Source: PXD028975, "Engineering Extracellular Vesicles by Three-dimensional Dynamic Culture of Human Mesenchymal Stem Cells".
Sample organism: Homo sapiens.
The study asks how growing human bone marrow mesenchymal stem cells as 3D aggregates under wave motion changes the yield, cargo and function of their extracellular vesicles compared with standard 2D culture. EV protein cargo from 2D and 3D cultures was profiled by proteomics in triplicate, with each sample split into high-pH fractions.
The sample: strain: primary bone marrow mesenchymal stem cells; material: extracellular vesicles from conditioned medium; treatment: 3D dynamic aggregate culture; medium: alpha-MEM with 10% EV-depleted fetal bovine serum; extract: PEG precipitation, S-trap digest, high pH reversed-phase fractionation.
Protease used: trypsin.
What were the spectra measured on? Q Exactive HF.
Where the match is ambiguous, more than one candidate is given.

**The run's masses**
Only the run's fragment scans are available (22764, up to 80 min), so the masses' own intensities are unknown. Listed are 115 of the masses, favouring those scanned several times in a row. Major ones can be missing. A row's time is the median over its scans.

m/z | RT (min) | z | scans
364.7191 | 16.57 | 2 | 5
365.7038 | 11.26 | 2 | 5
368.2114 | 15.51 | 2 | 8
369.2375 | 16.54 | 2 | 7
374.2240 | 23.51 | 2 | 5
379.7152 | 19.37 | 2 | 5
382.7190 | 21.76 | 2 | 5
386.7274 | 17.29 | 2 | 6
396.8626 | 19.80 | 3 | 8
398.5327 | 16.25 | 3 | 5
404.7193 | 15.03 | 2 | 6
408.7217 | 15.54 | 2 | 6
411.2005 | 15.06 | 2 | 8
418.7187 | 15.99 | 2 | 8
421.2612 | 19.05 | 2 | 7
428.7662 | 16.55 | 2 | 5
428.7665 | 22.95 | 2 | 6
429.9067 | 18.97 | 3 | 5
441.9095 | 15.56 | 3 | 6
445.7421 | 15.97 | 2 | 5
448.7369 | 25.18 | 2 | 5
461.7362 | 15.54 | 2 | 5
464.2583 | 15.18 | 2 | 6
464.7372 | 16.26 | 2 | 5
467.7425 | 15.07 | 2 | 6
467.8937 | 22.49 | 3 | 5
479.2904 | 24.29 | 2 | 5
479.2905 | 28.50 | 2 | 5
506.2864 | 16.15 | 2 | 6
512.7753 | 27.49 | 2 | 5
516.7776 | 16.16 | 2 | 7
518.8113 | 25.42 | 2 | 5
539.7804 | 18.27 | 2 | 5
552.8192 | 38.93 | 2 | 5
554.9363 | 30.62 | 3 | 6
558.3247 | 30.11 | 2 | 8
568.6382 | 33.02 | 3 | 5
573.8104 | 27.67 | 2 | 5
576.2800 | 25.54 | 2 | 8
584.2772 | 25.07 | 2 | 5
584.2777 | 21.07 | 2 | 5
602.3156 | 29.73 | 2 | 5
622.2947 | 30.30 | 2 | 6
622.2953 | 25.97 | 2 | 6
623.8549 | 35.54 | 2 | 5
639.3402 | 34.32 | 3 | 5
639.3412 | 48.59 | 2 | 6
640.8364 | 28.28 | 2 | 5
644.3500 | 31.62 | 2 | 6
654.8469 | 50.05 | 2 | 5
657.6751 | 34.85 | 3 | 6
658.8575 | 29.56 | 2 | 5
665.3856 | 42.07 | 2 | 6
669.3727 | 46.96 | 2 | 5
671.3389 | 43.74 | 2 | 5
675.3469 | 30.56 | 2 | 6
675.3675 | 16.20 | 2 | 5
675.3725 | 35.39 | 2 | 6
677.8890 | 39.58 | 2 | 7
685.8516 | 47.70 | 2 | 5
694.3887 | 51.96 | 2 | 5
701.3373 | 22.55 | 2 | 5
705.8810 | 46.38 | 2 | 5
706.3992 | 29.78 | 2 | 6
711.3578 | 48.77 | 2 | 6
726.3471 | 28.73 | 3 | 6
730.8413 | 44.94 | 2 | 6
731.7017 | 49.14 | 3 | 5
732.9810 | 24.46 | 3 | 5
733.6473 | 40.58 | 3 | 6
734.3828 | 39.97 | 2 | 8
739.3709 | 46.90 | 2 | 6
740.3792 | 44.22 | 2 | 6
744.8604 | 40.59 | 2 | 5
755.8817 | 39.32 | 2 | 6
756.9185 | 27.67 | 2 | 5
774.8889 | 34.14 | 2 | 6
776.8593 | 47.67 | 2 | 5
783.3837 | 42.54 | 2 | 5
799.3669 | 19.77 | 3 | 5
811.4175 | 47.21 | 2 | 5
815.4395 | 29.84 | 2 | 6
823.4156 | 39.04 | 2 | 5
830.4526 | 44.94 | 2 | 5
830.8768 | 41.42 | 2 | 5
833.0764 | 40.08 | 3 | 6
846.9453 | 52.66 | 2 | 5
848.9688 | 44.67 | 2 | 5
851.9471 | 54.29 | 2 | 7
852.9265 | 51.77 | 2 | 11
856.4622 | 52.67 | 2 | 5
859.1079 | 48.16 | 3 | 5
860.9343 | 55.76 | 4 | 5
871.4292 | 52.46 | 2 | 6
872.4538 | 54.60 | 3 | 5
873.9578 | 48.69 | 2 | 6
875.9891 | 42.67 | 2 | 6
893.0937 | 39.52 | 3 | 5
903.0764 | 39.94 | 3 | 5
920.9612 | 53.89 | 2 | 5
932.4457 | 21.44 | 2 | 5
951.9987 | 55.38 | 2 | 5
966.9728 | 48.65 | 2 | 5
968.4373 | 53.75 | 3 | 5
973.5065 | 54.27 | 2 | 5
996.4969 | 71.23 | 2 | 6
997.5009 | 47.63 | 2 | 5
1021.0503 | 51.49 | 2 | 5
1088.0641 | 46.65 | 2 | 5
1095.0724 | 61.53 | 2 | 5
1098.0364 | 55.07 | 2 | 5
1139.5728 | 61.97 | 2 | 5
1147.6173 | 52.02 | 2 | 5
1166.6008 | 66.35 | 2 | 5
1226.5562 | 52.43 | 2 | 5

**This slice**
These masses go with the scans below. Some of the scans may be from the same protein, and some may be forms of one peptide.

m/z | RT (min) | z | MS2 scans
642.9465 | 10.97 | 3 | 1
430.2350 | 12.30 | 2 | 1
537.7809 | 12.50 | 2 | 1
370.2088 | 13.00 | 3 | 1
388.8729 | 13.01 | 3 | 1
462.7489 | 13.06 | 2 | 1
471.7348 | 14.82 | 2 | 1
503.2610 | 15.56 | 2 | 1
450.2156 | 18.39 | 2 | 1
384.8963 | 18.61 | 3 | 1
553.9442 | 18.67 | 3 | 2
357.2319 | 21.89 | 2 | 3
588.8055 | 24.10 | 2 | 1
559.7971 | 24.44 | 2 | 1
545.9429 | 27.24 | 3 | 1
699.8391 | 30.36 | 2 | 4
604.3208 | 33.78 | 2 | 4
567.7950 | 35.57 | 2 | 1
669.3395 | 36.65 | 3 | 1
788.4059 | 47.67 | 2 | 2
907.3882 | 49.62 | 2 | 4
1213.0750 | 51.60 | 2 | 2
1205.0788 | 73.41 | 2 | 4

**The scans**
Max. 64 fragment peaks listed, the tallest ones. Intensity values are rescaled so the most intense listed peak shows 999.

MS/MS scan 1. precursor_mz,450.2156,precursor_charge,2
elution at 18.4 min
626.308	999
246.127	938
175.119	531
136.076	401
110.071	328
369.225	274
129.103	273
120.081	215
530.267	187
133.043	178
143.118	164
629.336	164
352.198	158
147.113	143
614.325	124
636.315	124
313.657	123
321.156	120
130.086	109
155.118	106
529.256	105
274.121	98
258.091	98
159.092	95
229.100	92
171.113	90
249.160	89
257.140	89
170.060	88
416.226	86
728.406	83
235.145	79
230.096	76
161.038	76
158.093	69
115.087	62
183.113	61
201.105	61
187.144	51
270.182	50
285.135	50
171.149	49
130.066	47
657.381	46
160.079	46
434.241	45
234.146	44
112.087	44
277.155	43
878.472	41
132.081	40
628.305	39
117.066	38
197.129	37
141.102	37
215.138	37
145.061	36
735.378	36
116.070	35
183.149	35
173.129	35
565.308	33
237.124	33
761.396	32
Matched peaks: y_1 175.119; y_3 369.225; y_4 529.256; y_5 626.308; y_5++ 313.657; b_2 274.121; y_1-NH3 158.093; y_3-NH3 352.198; a_1 133.043; a_2 246.127; internal PC(cam)-CO 230.096; internal PC(cam) 258.091; imm(R-NH3) 112.087
Proposed sequence: C(cam)LPC(cam)PPR (0.90)
From: Thrombospondin-1 (THBS1, P07996) (or a close relative)

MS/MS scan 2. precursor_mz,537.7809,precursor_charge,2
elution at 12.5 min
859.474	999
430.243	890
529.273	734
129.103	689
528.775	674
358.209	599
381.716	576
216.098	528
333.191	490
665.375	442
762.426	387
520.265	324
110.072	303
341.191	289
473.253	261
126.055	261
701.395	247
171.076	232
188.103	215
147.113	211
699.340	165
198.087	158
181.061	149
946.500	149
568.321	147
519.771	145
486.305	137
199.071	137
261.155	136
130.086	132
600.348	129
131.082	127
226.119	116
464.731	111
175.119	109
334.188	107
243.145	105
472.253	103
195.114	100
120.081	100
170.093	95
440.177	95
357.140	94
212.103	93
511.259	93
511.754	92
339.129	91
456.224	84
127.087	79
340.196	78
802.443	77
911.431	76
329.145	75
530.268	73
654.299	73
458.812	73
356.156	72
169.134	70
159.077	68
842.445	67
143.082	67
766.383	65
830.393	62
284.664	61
Matched peaks: y_1 147.113; y_2 261.155; y_3 358.209; y_4 486.305; y_5 600.348; y_6 701.395; y_7 802.443; y_8 859.474; y_9 946.500; b_2 216.098; b_9++ 464.731; y_1-H2O 129.103; y_1-NH3 130.086; y_2-H2O 243.145; y_3-H2O 340.196; y_8-NH3 842.445; b_2-H2O 198.087; b_2-NH3 199.071; b_4-H2O 356.156; b_4-NH3 357.140; b_7-H2O 699.340; b_9-NH3 911.431; a_2 188.103; prec-H2O++ 528.775; prec-NH3++ 529.273; internal GT-CO 131.082; internal GT 159.077; internal PN 212.103
Proposed sequence: QSGTTNKPNK (0.99)
From: Filamin-A (FLNA, P21333)

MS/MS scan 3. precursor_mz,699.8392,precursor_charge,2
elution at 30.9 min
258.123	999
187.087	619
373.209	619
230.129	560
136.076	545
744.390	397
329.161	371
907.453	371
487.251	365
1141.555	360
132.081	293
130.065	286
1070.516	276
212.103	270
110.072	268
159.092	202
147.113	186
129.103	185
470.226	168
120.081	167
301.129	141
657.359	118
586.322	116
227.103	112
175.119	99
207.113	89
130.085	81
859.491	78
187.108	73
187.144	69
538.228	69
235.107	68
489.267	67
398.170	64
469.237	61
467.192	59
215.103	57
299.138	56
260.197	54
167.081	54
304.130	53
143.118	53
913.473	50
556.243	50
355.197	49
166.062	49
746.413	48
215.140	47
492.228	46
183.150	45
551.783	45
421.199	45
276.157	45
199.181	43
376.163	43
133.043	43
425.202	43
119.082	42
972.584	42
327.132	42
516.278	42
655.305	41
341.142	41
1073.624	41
Matched peaks: y_1 147.113; y_2 276.157; y_3 373.209; y_4 487.251; y_5 586.322; y_6 657.359; y_7 744.390; y_8 907.453; y_9 1070.516; y_10 1141.555; b_2 258.123; b_3 329.161; b_4 492.228; y_1-H2O 129.103; y_1-NH3 130.085; y_3-H2O 355.197; y_4-H2O 469.237; y_4-NH3 470.226; a_2 230.129; internal AY-CO 207.113; internal NP 212.103; internal PE 227.103; internal AY 235.107; internal YY-CO 299.138; internal YY 327.132; internal AYY 398.170; imm(Y) 136.076; imm(W) 159.092
Proposed sequence: AWAYYSAVNPEK (0.99)
From: Coagulation factor V (F5, P12259)

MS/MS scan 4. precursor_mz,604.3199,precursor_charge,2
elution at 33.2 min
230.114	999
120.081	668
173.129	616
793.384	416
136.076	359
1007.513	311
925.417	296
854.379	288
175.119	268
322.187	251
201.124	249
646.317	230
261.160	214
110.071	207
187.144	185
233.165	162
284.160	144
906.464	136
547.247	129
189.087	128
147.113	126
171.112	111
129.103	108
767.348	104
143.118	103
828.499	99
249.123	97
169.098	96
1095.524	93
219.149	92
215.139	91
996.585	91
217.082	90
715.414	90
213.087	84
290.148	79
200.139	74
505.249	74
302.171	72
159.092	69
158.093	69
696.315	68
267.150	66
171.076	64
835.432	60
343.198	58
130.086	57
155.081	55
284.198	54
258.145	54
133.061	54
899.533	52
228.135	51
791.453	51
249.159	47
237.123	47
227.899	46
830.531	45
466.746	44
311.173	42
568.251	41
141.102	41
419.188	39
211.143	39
Matched peaks: y_1 175.119; y_2 290.148; y_3 419.188; y_4 547.247; y_5 646.317; y_6 793.384; y_7 906.464; y_8 1007.513; b_2 201.124; b_3 302.171; y_1-NH3 158.093; b_3-H2O 284.160; a_2 173.129; imm(F) 120.081
Proposed sequence: SITLFVQEDR (0.99)
From: Thrombospondin-1 (THBS1, P07996)

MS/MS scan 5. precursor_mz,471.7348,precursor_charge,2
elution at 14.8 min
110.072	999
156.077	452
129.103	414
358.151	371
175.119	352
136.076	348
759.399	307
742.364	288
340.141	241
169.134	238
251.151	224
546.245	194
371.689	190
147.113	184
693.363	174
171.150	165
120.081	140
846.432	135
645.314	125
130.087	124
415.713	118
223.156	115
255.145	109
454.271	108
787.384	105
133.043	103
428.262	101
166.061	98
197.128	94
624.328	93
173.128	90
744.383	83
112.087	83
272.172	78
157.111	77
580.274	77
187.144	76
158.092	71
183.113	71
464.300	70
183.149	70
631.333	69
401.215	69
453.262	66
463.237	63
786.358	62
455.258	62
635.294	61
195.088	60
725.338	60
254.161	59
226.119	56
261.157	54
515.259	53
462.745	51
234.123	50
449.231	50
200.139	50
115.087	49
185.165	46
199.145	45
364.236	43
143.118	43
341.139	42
Matched peaks: y_1 156.077; y_6 786.358; b_2 254.161; b_4 464.300; b_5 624.328; b_6 787.384; a_6 759.399; imm(H) 110.072; imm(R-NH3) 112.087; imm(C(cam)) 133.043; imm(Y) 136.076
Proposed sequence: RPPLC(cam)YH (0.55)
From: Thrombospondin-1 (THBS1, P07996), if the peptide is right

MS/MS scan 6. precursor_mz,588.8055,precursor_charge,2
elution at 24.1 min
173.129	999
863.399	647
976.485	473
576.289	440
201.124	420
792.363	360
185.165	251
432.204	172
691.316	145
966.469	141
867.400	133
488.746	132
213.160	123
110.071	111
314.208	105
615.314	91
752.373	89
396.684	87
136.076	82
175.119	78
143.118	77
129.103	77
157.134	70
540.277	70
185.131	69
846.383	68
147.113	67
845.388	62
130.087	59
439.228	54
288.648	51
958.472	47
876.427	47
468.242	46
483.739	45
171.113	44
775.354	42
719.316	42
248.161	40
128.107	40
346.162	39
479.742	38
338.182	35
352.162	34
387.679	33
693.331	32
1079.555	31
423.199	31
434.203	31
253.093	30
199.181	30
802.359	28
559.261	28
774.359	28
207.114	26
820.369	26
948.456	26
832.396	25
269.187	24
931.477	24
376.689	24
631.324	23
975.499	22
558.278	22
Matched peaks: y_1 175.119; y_2 338.182; y_3 439.228; y_4 576.289; y_5 691.316; y_5++ 346.162; y_6 792.363; y_6++ 396.684; y_7 863.399; y_7++ 432.204; y_8 976.485; y_8++ 488.746; b_2 201.124; b_3 314.208; y_4-H2O 558.278; y_4-NH3 559.261; y_6-H2O 774.359; y_6-H2O++ 387.679; y_7-H2O 845.388; y_7-H2O++ 423.199; y_8-H2O 958.472; y_8-H2O++ 479.742; a_2 173.129; internal DH 253.093; imm(H) 110.071; imm(Y) 136.076
Proposed sequence: SIIATDHTYR (0.99)
From: Collagen alpha-1(VI) chain (COL6A1, P12109)

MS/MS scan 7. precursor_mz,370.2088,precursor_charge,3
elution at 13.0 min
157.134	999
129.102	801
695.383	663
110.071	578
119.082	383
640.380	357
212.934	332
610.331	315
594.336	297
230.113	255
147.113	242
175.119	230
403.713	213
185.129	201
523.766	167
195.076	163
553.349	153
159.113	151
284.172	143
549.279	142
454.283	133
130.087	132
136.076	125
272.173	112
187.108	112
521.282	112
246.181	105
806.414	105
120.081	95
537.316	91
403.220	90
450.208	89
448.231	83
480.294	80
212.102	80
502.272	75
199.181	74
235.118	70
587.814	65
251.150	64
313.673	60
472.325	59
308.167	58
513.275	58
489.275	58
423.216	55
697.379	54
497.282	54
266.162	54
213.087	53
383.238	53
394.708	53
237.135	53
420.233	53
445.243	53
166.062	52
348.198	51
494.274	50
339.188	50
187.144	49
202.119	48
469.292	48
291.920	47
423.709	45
Matched peaks: y_1 147.113; y_2 246.181; y_3 383.238; y_4 480.294; y_5 537.316; y_6 594.336; y_7 695.383; y_7++ 348.198; b_2 185.129; y_1-H2O 129.102; y_1-NH3 130.087; y_7-H2O++ 339.188; y_8-NH3 806.414; y_8-H2O++ 403.220; y_8-NH3++ 403.713; b_9-H2O++ 423.216; b_9-NH3++ 423.709; a_2 157.134; internal TQ-CO 202.119; internal GGP 212.102; internal TQ 230.113; internal PH 235.118; internal HV 237.135; imm(H) 110.071
Proposed sequence: ALTQTGGPHVK (0.99)
From: Filamin-A (FLNA, P21333)

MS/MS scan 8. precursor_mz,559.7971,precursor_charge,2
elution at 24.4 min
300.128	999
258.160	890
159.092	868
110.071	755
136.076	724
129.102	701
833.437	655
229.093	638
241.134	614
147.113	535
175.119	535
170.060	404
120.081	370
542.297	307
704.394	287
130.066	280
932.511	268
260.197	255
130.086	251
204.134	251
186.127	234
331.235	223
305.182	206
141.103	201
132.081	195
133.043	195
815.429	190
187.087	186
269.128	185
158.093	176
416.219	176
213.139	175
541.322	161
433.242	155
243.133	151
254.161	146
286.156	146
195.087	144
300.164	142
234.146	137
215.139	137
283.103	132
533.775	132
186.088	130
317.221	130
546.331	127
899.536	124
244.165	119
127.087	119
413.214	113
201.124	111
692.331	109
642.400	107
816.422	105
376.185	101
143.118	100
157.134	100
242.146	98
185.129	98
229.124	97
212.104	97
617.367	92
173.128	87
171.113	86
Matched peaks: y_1 147.113; y_2 234.146; y_3 305.182; y_4 433.242; y_5 546.331; y_6 617.367; y_7 704.394; y_8 833.437; y_9 932.511; b_2 286.156; y_1-H2O 129.102; y_1-NH3 130.086; y_4-NH3 416.219; y_8-H2O 815.429; y_8-NH3 816.422; a_2 258.160; imm(W) 159.092
Proposed sequence: WVESAIQASK (0.99)
From: Hemicentin-2 (HMCN2, Q8NDA2)

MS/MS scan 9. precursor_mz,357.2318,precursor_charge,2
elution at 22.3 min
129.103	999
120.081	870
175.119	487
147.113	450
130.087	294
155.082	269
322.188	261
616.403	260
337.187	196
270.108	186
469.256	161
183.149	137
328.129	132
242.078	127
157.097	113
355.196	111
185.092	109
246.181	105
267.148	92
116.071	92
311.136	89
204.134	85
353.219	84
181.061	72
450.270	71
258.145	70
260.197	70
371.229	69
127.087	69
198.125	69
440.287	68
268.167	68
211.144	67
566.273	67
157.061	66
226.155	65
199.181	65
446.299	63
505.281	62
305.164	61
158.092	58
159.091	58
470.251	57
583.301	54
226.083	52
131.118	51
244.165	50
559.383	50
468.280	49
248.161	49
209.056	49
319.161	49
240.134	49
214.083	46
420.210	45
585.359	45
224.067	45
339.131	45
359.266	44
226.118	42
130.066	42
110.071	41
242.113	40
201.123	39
Matched peaks: y_1 147.113; y_2 246.181; y_3 359.266; y_4 446.299; y_5 559.383; y_6 616.403; b_2 155.082; b_3 268.167; b_4 355.196; b_5 468.280; y_1-H2O 129.103; y_1-NH3 130.087; b_4-H2O 337.187; b_5-H2O 450.270; a_2 127.087; a_5 440.287; internal GLS-H2O 240.134; internal GLS 258.145; internal GLSL 371.229
Proposed sequence: PGLSLVK (0.99)
From: Collagen alpha-1(VI) chain (COL6A1, P12109)

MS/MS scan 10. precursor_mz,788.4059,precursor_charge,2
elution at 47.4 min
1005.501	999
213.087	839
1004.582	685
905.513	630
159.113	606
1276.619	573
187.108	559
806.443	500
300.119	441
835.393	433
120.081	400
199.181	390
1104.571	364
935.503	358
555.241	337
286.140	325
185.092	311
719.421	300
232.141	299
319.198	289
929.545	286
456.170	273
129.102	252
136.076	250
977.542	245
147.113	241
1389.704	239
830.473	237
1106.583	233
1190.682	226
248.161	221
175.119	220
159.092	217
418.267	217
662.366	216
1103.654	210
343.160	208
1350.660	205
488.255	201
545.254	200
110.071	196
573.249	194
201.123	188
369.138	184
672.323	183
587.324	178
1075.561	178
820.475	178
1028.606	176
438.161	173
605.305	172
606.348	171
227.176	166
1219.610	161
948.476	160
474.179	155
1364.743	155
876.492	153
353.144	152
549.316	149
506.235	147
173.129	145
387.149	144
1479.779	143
Matched peaks: y_1 175.119; y_4 506.235; y_5 605.305; y_7 835.393; y_8 948.476; y_9 1005.501; y_10 1104.571; y_12 1276.619; y_13 1389.704; b_2 187.108; a_2 159.113; internal LGD 286.140; imm(F) 120.081
Proposed sequence: SVLGDVGITEVFSD(-h2o)R (0.70); alternatively SVLGDVGITEVFS(-h2o)DR (0.15)
From: Alpha-1-antiproteinase (SERPINA1, P34955, Bos taurus), a common contaminant

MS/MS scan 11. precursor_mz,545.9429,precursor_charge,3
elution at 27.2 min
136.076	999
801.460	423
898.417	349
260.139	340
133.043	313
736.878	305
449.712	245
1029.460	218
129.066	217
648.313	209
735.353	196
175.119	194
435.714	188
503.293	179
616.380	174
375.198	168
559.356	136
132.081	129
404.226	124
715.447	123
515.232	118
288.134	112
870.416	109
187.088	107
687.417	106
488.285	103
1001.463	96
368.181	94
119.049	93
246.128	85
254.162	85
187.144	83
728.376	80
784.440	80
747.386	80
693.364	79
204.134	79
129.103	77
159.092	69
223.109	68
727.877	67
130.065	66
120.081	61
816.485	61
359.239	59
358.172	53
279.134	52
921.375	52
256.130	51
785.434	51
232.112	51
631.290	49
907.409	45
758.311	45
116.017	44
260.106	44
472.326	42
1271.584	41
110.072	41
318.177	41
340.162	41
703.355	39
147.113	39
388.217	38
Matched peaks: y_1 175.119; y_3 359.239; y_4 488.285; y_13++ 703.355; imm(F) 120.081
Proposed sequence: ASAISSAFDPEAEALR selected as M+1 (0.60)
From: Hemicentin-2 (HMCN2, Q8NDA2), if the peptide is right

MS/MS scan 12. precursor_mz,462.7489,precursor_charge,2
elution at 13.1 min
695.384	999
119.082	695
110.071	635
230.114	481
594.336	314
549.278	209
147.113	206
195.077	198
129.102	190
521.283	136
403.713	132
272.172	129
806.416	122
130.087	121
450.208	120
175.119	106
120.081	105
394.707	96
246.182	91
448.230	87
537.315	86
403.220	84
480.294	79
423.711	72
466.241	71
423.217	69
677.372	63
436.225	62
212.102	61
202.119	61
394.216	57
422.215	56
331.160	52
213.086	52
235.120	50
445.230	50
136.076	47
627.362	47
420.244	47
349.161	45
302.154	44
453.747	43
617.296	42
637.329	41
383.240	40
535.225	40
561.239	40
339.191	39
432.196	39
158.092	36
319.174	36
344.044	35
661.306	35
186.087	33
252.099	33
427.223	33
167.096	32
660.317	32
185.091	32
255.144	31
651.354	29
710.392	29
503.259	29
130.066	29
Compared with scan 7, this peptide measures about 184.12 Da lighter. The peaks in common include scan 7's y_1, y_2, y_3, y_4, y_5, y_6 and y_7.
Matched peaks: y_1 147.113; y_2 246.182; y_3 383.240; y_4 480.294; y_5 537.315; y_6 594.336; y_7 695.384; b_2 230.114; b_3 331.160; y_1-H2O 129.102; y_1-NH3 130.087; y_7-H2O 677.372; y_7-H2O++ 339.191; y_8-NH3 806.416; y_8-H2O++ 403.220; y_8-NH3++ 403.713; b_2-H2O 212.102; b_2-NH3 213.086; b_7-H2O 661.306; a_2 202.119; prec-H2O++ 453.747; internal PH 235.120; internal GGPH 349.161; imm(H) 110.071
Proposed sequence: TQTGGPHVK (0.99)
From: Filamin-A (FLNA, P21333)

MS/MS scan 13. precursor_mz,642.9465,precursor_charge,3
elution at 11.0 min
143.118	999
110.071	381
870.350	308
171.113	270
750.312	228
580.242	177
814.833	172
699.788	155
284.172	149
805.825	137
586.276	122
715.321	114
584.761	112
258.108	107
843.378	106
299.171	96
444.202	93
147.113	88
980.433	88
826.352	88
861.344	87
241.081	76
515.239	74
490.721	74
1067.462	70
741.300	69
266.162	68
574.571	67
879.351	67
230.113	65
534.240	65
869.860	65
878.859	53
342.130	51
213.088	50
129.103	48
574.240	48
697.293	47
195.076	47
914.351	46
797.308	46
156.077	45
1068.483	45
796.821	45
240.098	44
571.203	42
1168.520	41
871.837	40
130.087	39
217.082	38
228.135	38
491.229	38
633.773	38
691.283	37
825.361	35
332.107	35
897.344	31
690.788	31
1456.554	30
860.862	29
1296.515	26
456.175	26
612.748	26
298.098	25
Matched peaks: y_1 147.113; y_2 284.172; y_3 444.202; y_4 515.239; y_5 586.276; y_6 715.321; y_7 843.378; y_8 980.433; y_8++ 490.721; y_9 1067.462; y_9++ 534.240; y_10 1168.520; y_10++ 584.761; y_12++ 699.788; y_13++ 750.312; y_14++ 814.833; y_15++ 878.859; b_2 171.113; b_3 299.171; y_1-H2O 129.103; y_1-NH3 130.087; y_2-H2O 266.162; y_7-H2O 825.361; y_7-NH3 826.352; y_12-H2O++ 690.788; y_14-H2O++ 805.825; y_15-H2O++ 869.860; y_15-NH3++ 870.350; b_7-H2O 741.300; a_2 143.118; internal TD 217.082; internal VQ 228.135; internal QE-CO 230.113; internal QE-H2O 240.098; internal QE 258.108; internal C(cam)H 298.098; internal TDD 332.107; imm(H) 110.071
Proposed sequence: AVQETDDTSHQEAAC(cam)HK (0.99)
From: Alpha-1-antiproteinase (SERPINA1, P34955, Bos taurus), a common contaminant

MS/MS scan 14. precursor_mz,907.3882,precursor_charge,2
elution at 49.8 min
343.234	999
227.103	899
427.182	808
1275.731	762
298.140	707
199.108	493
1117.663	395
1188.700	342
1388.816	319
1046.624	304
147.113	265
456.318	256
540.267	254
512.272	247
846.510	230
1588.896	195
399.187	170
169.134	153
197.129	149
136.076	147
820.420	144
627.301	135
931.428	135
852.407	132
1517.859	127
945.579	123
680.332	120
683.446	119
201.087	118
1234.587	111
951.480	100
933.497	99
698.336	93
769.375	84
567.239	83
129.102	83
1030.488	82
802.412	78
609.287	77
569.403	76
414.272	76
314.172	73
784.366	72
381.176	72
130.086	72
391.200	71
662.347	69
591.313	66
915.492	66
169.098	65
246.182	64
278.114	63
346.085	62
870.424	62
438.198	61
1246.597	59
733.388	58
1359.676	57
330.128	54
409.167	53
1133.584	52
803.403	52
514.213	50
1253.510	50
Matched peaks: y_7 784.366; y_8 931.428; y_9 1030.488; y_11 1234.587; b_3 346.085; y_11-NH3++ 609.287; imm(Y) 136.076
Proposed sequence: DDDYAGFVFGYQSSSR (0.90)
From: Thrombospondin-1 (THBS1, P07996) (or a close relative)

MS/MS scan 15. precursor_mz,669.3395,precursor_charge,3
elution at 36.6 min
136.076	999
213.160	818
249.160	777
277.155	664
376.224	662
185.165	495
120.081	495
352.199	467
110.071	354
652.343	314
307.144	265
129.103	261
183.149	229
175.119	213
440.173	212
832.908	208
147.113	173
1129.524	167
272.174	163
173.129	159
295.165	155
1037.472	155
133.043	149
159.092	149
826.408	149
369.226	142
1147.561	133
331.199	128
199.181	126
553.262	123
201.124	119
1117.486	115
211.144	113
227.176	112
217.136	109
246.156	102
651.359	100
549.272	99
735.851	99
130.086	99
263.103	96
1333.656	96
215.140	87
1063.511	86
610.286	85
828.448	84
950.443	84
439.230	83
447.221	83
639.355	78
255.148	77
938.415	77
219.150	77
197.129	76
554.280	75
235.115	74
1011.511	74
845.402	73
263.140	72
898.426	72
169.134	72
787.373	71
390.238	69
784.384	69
Matched peaks: y_1 175.119; y_11 1147.561; y_12 1333.656; y_13++ 735.851; y_14++ 784.384; y_15++ 832.908; b_2 213.160; a_2 185.165; imm(H) 110.071; imm(W) 159.092
Proposed sequence: VLEPPHWGADETSGLLER (0.90)
From: Hemicentin-2 (HMCN2, Q8NDA2)

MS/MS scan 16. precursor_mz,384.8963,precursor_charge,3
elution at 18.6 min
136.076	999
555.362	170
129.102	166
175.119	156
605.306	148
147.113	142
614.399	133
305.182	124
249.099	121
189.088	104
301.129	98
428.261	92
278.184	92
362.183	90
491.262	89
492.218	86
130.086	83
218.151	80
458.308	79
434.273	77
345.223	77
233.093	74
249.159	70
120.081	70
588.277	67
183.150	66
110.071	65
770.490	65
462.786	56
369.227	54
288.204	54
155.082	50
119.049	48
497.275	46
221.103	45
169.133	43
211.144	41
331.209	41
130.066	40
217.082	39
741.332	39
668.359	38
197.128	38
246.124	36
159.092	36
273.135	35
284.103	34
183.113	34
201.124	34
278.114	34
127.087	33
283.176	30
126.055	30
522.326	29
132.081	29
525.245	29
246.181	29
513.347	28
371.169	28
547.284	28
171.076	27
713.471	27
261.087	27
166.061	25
Matched peaks: y_1 175.119; y_3 331.209; y_4 428.261; y_7 770.490; y_9++ 462.786; a_2 201.124
Proposed sequence: DLPGLKTPVGR (0.90)
From: Protein RUFY3 (RUFY3, Q7L099)

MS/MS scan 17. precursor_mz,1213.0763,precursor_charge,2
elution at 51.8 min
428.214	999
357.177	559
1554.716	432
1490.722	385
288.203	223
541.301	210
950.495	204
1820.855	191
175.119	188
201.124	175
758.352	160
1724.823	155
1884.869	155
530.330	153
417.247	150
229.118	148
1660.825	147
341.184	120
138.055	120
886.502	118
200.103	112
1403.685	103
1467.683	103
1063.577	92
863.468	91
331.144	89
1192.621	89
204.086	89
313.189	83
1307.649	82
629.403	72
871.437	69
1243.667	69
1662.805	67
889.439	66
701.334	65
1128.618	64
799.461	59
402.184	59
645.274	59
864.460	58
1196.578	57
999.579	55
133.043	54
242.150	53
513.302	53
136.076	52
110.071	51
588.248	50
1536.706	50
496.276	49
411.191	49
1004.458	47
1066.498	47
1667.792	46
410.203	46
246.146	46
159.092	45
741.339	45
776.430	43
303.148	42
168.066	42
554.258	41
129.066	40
Matched peaks: y_1 175.119; y_2 288.203; y_3 417.247; y_4 530.330; y_5 629.403; y_6 776.430; y_7 863.468; y_8 950.495; y_9 1063.577; y_10 1192.621; y_11 1307.649; y_12 1467.683; y_13 1554.716; y_14 1667.792; y_15 1724.823; y_16 1884.869; b_2 229.118; b_3 357.177; b_4 428.214; b_5 541.301; b_6 701.334; b_7 758.352; b_8 871.437; y_4-NH3 513.302; y_8-CH4SO 886.502; y_9-CH4SO 999.579; y_12-CH4SO 1403.685; y_13-CH4SO 1490.722; y_13-H2O 1536.706; y_15-CH4SO 1660.825; y_16-CH4SO 1820.855; b_4-H2O 410.203; b_4-NH3 411.191; a_2 201.124; internal QA 200.103; internal LQ 242.150; internal LQA 313.189; internal IC(cam)G 331.144; internal AIC(cam)G 402.184; imm(C(cam)) 133.043
Proposed sequence: DLQAIC(cam)GISC(cam)DELSSM(ox)VLELR (0.99)
From: Thrombospondin-1 (THBS1, P07996)

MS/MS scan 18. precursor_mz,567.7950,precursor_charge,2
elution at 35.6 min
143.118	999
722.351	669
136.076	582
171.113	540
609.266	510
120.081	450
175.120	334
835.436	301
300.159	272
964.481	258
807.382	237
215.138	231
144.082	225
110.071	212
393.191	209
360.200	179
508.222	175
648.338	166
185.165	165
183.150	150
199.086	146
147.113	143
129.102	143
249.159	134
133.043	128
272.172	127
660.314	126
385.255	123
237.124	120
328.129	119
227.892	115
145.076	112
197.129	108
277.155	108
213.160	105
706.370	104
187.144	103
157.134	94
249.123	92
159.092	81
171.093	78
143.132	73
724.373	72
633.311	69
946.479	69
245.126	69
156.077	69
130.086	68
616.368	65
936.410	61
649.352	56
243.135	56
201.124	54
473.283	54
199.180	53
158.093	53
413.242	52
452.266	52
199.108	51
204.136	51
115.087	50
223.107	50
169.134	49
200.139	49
Matched peaks: y_1 175.120; y_3 393.191; y_4 508.222; y_5 609.266; y_6 722.351; y_7 835.436; y_8 964.481; b_2 171.113; b_3 300.159; b_4 413.242; y_1-NH3 158.093; y_2-NH3 245.126; y_8-H2O 946.479; a_2 143.118; internal LT-CO 187.144; internal LT-H2O 197.129; internal LT 215.138; internal IE 243.135
Proposed sequence: GIEILTDMSR (0.99)
From: T-complex protein 1 subunit delta (CCT4, P50991)

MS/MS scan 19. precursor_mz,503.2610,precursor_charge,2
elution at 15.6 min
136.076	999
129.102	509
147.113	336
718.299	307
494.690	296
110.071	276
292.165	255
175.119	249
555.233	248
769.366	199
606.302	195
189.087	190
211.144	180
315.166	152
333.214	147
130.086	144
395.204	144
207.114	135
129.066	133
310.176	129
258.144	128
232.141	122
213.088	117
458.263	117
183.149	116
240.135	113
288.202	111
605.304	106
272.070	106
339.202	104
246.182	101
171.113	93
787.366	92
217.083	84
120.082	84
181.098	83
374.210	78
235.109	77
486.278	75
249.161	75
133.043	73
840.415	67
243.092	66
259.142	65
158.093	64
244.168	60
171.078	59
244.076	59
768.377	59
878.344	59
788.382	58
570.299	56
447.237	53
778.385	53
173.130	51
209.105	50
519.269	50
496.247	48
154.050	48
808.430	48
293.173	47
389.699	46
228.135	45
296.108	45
Matched peaks: y_1 147.113; y_2 310.176; y_4 570.299; y_6 778.385; y_6++ 389.699; b_2 129.066; b_3 228.135; y_1-H2O 129.102; y_1-NH3 130.086; y_2-H2O 292.165; b_6-H2O++ 258.144; imm(H) 110.071; imm(Y) 136.076
Proposed sequence: GAVHAPYYK (0.99)
From: TRPM8 channel-associated factor 1 (TCAF1, Q9Y4C2)

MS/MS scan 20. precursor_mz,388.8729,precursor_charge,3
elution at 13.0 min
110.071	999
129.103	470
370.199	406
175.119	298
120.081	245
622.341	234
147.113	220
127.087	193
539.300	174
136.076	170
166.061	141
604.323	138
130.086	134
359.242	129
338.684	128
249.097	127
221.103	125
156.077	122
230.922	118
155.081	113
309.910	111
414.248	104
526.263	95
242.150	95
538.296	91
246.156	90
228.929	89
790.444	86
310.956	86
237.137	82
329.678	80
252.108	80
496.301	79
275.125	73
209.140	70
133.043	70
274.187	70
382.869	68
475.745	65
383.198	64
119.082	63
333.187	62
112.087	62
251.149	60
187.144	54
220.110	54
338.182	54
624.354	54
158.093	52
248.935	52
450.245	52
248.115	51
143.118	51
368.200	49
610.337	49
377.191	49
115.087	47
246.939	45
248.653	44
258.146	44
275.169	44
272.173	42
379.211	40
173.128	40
Matched peaks: y_1 175.119; y_2 246.156; y_3 359.242; y_4 496.301; y_4++ 248.653; y_5 624.354; y_7++ 450.245; y_1-NH3 158.093; y_6-NH3++ 368.200; b_2-H2O 248.115; b_2-NH3 249.097; prec-H2O+++ 382.869; prec-NH3+++ 383.198; internal QHL 379.211; imm(H) 110.071; imm(R-NH3) 112.087; imm(F) 120.081
Proposed sequence: QHFQQHLAR (0.99)
From: Deubiquitinating protein VCPIP1 (VCPIP1, Q96JH7)

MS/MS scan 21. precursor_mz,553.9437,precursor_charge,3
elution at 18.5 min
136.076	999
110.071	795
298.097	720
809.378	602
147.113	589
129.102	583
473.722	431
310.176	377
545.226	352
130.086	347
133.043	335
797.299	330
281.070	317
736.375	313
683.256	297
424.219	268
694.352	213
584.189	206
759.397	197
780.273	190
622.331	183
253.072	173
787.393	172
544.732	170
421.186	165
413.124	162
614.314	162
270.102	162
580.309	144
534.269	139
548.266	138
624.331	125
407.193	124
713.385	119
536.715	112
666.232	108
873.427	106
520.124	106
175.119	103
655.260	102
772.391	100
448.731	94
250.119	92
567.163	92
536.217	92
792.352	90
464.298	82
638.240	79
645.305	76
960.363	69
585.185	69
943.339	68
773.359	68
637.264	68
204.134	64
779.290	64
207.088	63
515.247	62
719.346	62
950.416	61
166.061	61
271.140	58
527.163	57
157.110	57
Matched peaks: y_1 175.119; y_5 622.331; y_6 736.375; y_7 873.427; b_4 464.298; b_5 624.331; b_6 787.393; b_9++ 548.266; y_1-H2O 157.110; y_6-NH3 719.346; a_6 759.397; internal NGV 271.140; imm(H) 110.071; imm(C(cam)) 133.043; imm(Y) 136.076
Proposed sequence: RPPLC(cam)YHNGVQYR (0.99)
From: Thrombospondin-1 (THBS1, P07996)

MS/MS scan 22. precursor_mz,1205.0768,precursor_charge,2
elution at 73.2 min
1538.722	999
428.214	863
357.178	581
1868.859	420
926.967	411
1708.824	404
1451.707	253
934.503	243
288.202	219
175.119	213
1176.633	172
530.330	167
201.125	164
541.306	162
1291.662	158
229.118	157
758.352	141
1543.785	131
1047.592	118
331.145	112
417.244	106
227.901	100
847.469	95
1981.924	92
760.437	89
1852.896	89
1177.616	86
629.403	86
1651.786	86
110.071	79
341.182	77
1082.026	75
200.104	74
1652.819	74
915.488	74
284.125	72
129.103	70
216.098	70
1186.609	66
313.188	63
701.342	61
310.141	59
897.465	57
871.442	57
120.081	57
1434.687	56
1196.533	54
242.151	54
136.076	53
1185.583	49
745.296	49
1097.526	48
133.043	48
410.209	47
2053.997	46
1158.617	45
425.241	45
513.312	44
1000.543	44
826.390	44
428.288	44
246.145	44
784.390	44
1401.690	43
Relative to scan 17, the neutral mass is about 16.00 Da lighter. The peaks in common include that scan's b_6, b_7, b_8, y_1, y_2, y_3, y_4 and y_5. Moved by the same mass: that scan's y_6 to 760.437, y_7 to 847.469, y_8 to 934.503, y_9 to 1047.592, y_10 to 1176.633.
Matched peaks: y_1 175.119; y_2 288.202; y_3 417.244; y_4 530.330; y_5 629.403; y_6 760.437; y_7 847.469; y_8 934.503; y_9 1047.592; y_10 1176.633; y_11 1291.662; y_12 1451.707; y_13 1538.722; y_14 1651.786; y_15 1708.824; y_16 1868.859; y_17 1981.924; b_2 229.118; b_3 357.178; b_4 428.214; b_5 541.306; b_6 701.342; b_7 758.352; b_8 871.442; y_4-NH3 513.312; y_10-H2O 1158.617; y_12-NH3 1434.687; y_19-H2O++ 1082.026; b_4-H2O 410.209; a_2 201.125; internal QA 200.104; internal LQ 242.151; internal LQA 313.188; internal IC(cam)G 331.145; imm(C(cam)) 133.043
Proposed sequence: DLQAIC(cam)GISC(cam)DELSSMVLELR (0.99)
From: Thrombospondin-1 (THBS1, P07996)

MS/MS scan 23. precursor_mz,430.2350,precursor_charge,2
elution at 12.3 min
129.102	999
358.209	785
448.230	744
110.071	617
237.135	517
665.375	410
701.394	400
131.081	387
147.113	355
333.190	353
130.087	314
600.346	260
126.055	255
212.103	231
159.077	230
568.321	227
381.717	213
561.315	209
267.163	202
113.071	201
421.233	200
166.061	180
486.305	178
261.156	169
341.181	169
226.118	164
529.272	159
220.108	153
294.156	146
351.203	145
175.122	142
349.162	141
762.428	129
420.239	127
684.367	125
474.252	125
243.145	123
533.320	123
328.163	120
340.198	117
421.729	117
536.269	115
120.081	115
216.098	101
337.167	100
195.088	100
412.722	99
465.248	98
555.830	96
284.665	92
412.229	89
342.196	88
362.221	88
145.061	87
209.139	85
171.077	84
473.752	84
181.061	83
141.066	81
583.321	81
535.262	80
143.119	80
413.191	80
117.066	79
Relative to scan 2, the neutral mass is about 215.09 Da lighter. Recurring here: scan 2's y_1, y_2, y_3, y_4, y_5 and y_6.
Matched peaks: y_1 147.113; y_2 261.156; y_3 358.209; y_4 486.305; y_5 600.346; y_6 701.394; y_6++ 351.203; b_2 159.077; y_1-H2O 129.102; y_1-NH3 130.087; y_2-H2O 243.145; y_3-H2O 340.198; y_3-NH3 341.181; y_5-NH3 583.321; y_6-NH3 684.367; y_6-H2O++ 342.196; b_2-H2O 141.066; a_2 131.081; prec-H2O++ 421.233
Proposed sequence: GTTNKPNK (0.99)
From: Filamin-A (FLNA, P21333)

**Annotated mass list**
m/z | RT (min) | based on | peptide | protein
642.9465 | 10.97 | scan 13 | AVQETDDTSHQEAAC(cam)HK | SERPINA1 of Bos taurus, a contaminant
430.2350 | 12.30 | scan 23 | GTTNKPNK | FLNA
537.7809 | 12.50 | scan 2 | QSGTTNKPNK | FLNA
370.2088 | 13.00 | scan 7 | ALTQTGGPHVK | FLNA
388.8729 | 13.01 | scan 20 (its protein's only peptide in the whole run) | QHFQQHLAR | VCPIP1 (rests on one peptide)
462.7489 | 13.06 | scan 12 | TQTGGPHVK | FLNA
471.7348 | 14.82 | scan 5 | RPPLC(cam)YH (uncertain) | THBS1, if the peptide is right
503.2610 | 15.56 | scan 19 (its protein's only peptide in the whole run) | GAVHAPYYK | TCAF1 (rests on one peptide)
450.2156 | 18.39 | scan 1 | C(cam)LPC(cam)PPR | THBS1 (or a close relative)
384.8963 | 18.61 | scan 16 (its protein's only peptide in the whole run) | DLPGLKTPVGR | RUFY3 (rests on one peptide)
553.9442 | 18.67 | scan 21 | RPPLC(cam)YHNGVQYR | THBS1
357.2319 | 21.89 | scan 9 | PGLSLVK | COL6A1
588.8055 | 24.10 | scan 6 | SIIATDHTYR | COL6A1
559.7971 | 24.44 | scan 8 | WVESAIQASK | HMCN2
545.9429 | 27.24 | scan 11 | ASAISSAFDPEAEALR selected as M+1 (uncertain) | HMCN2, if the peptide is right
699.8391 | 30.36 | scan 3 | AWAYYSAVNPEK | F5
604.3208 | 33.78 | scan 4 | SITLFVQEDR | THBS1
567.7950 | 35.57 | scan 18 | GIEILTDMSR | CCT4
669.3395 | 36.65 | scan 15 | VLEPPHWGADETSGLLER | HMCN2
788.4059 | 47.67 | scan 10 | SVLGDVGITEVFSD(-h2o)R (site uncertain) | SERPINA1 of Bos taurus, a contaminant
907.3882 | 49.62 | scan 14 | DDDYAGFVFGYQSSSR | THBS1 (or a close relative)
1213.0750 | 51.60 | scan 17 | DLQAIC(cam)GISC(cam)DELSSM(ox)VLELR | THBS1
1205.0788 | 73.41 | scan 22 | DLQAIC(cam)GISC(cam)DELSSMVLELR | THBS1

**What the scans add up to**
- Scans 1, 4, 14, 17, 21 and 22: 5 peptides of Thrombospondin-1 (THBS1, P07996). These scans cover residues 155-164, 265-285, 314-326, 617-623 and 1019-1034 of its 1170 residues. 2 of the peptides could also come from a close relative. Scan 5 may belong here too.
- Scans 2, 7, 12 and 23: 4 peptides of Filamin-A (FLNA, P21333). These scans cover residues 1284-1294 and 1366-1375 of its 2647 residues.
- Scans 6 and 9: 2 peptides of Collagen alpha-1(VI) chain (COL6A1, P12109). These scans cover residues 201-210 and 784-790 of its 1028 residues.
- Scans 8 and 15: 2 peptides of Hemicentin-2 (HMCN2, Q8NDA2). These scans cover residues 208-217 and 1246-1263 of its 5079 residues. Scan 11 may belong here too.
- Scans 10 and 13: 2 peptides of Alpha-1-antiproteinase (SERPINA1, P34955, Bos taurus), a common contaminant. These scans cover residues 31-47 and 323-337 of its 416 residues.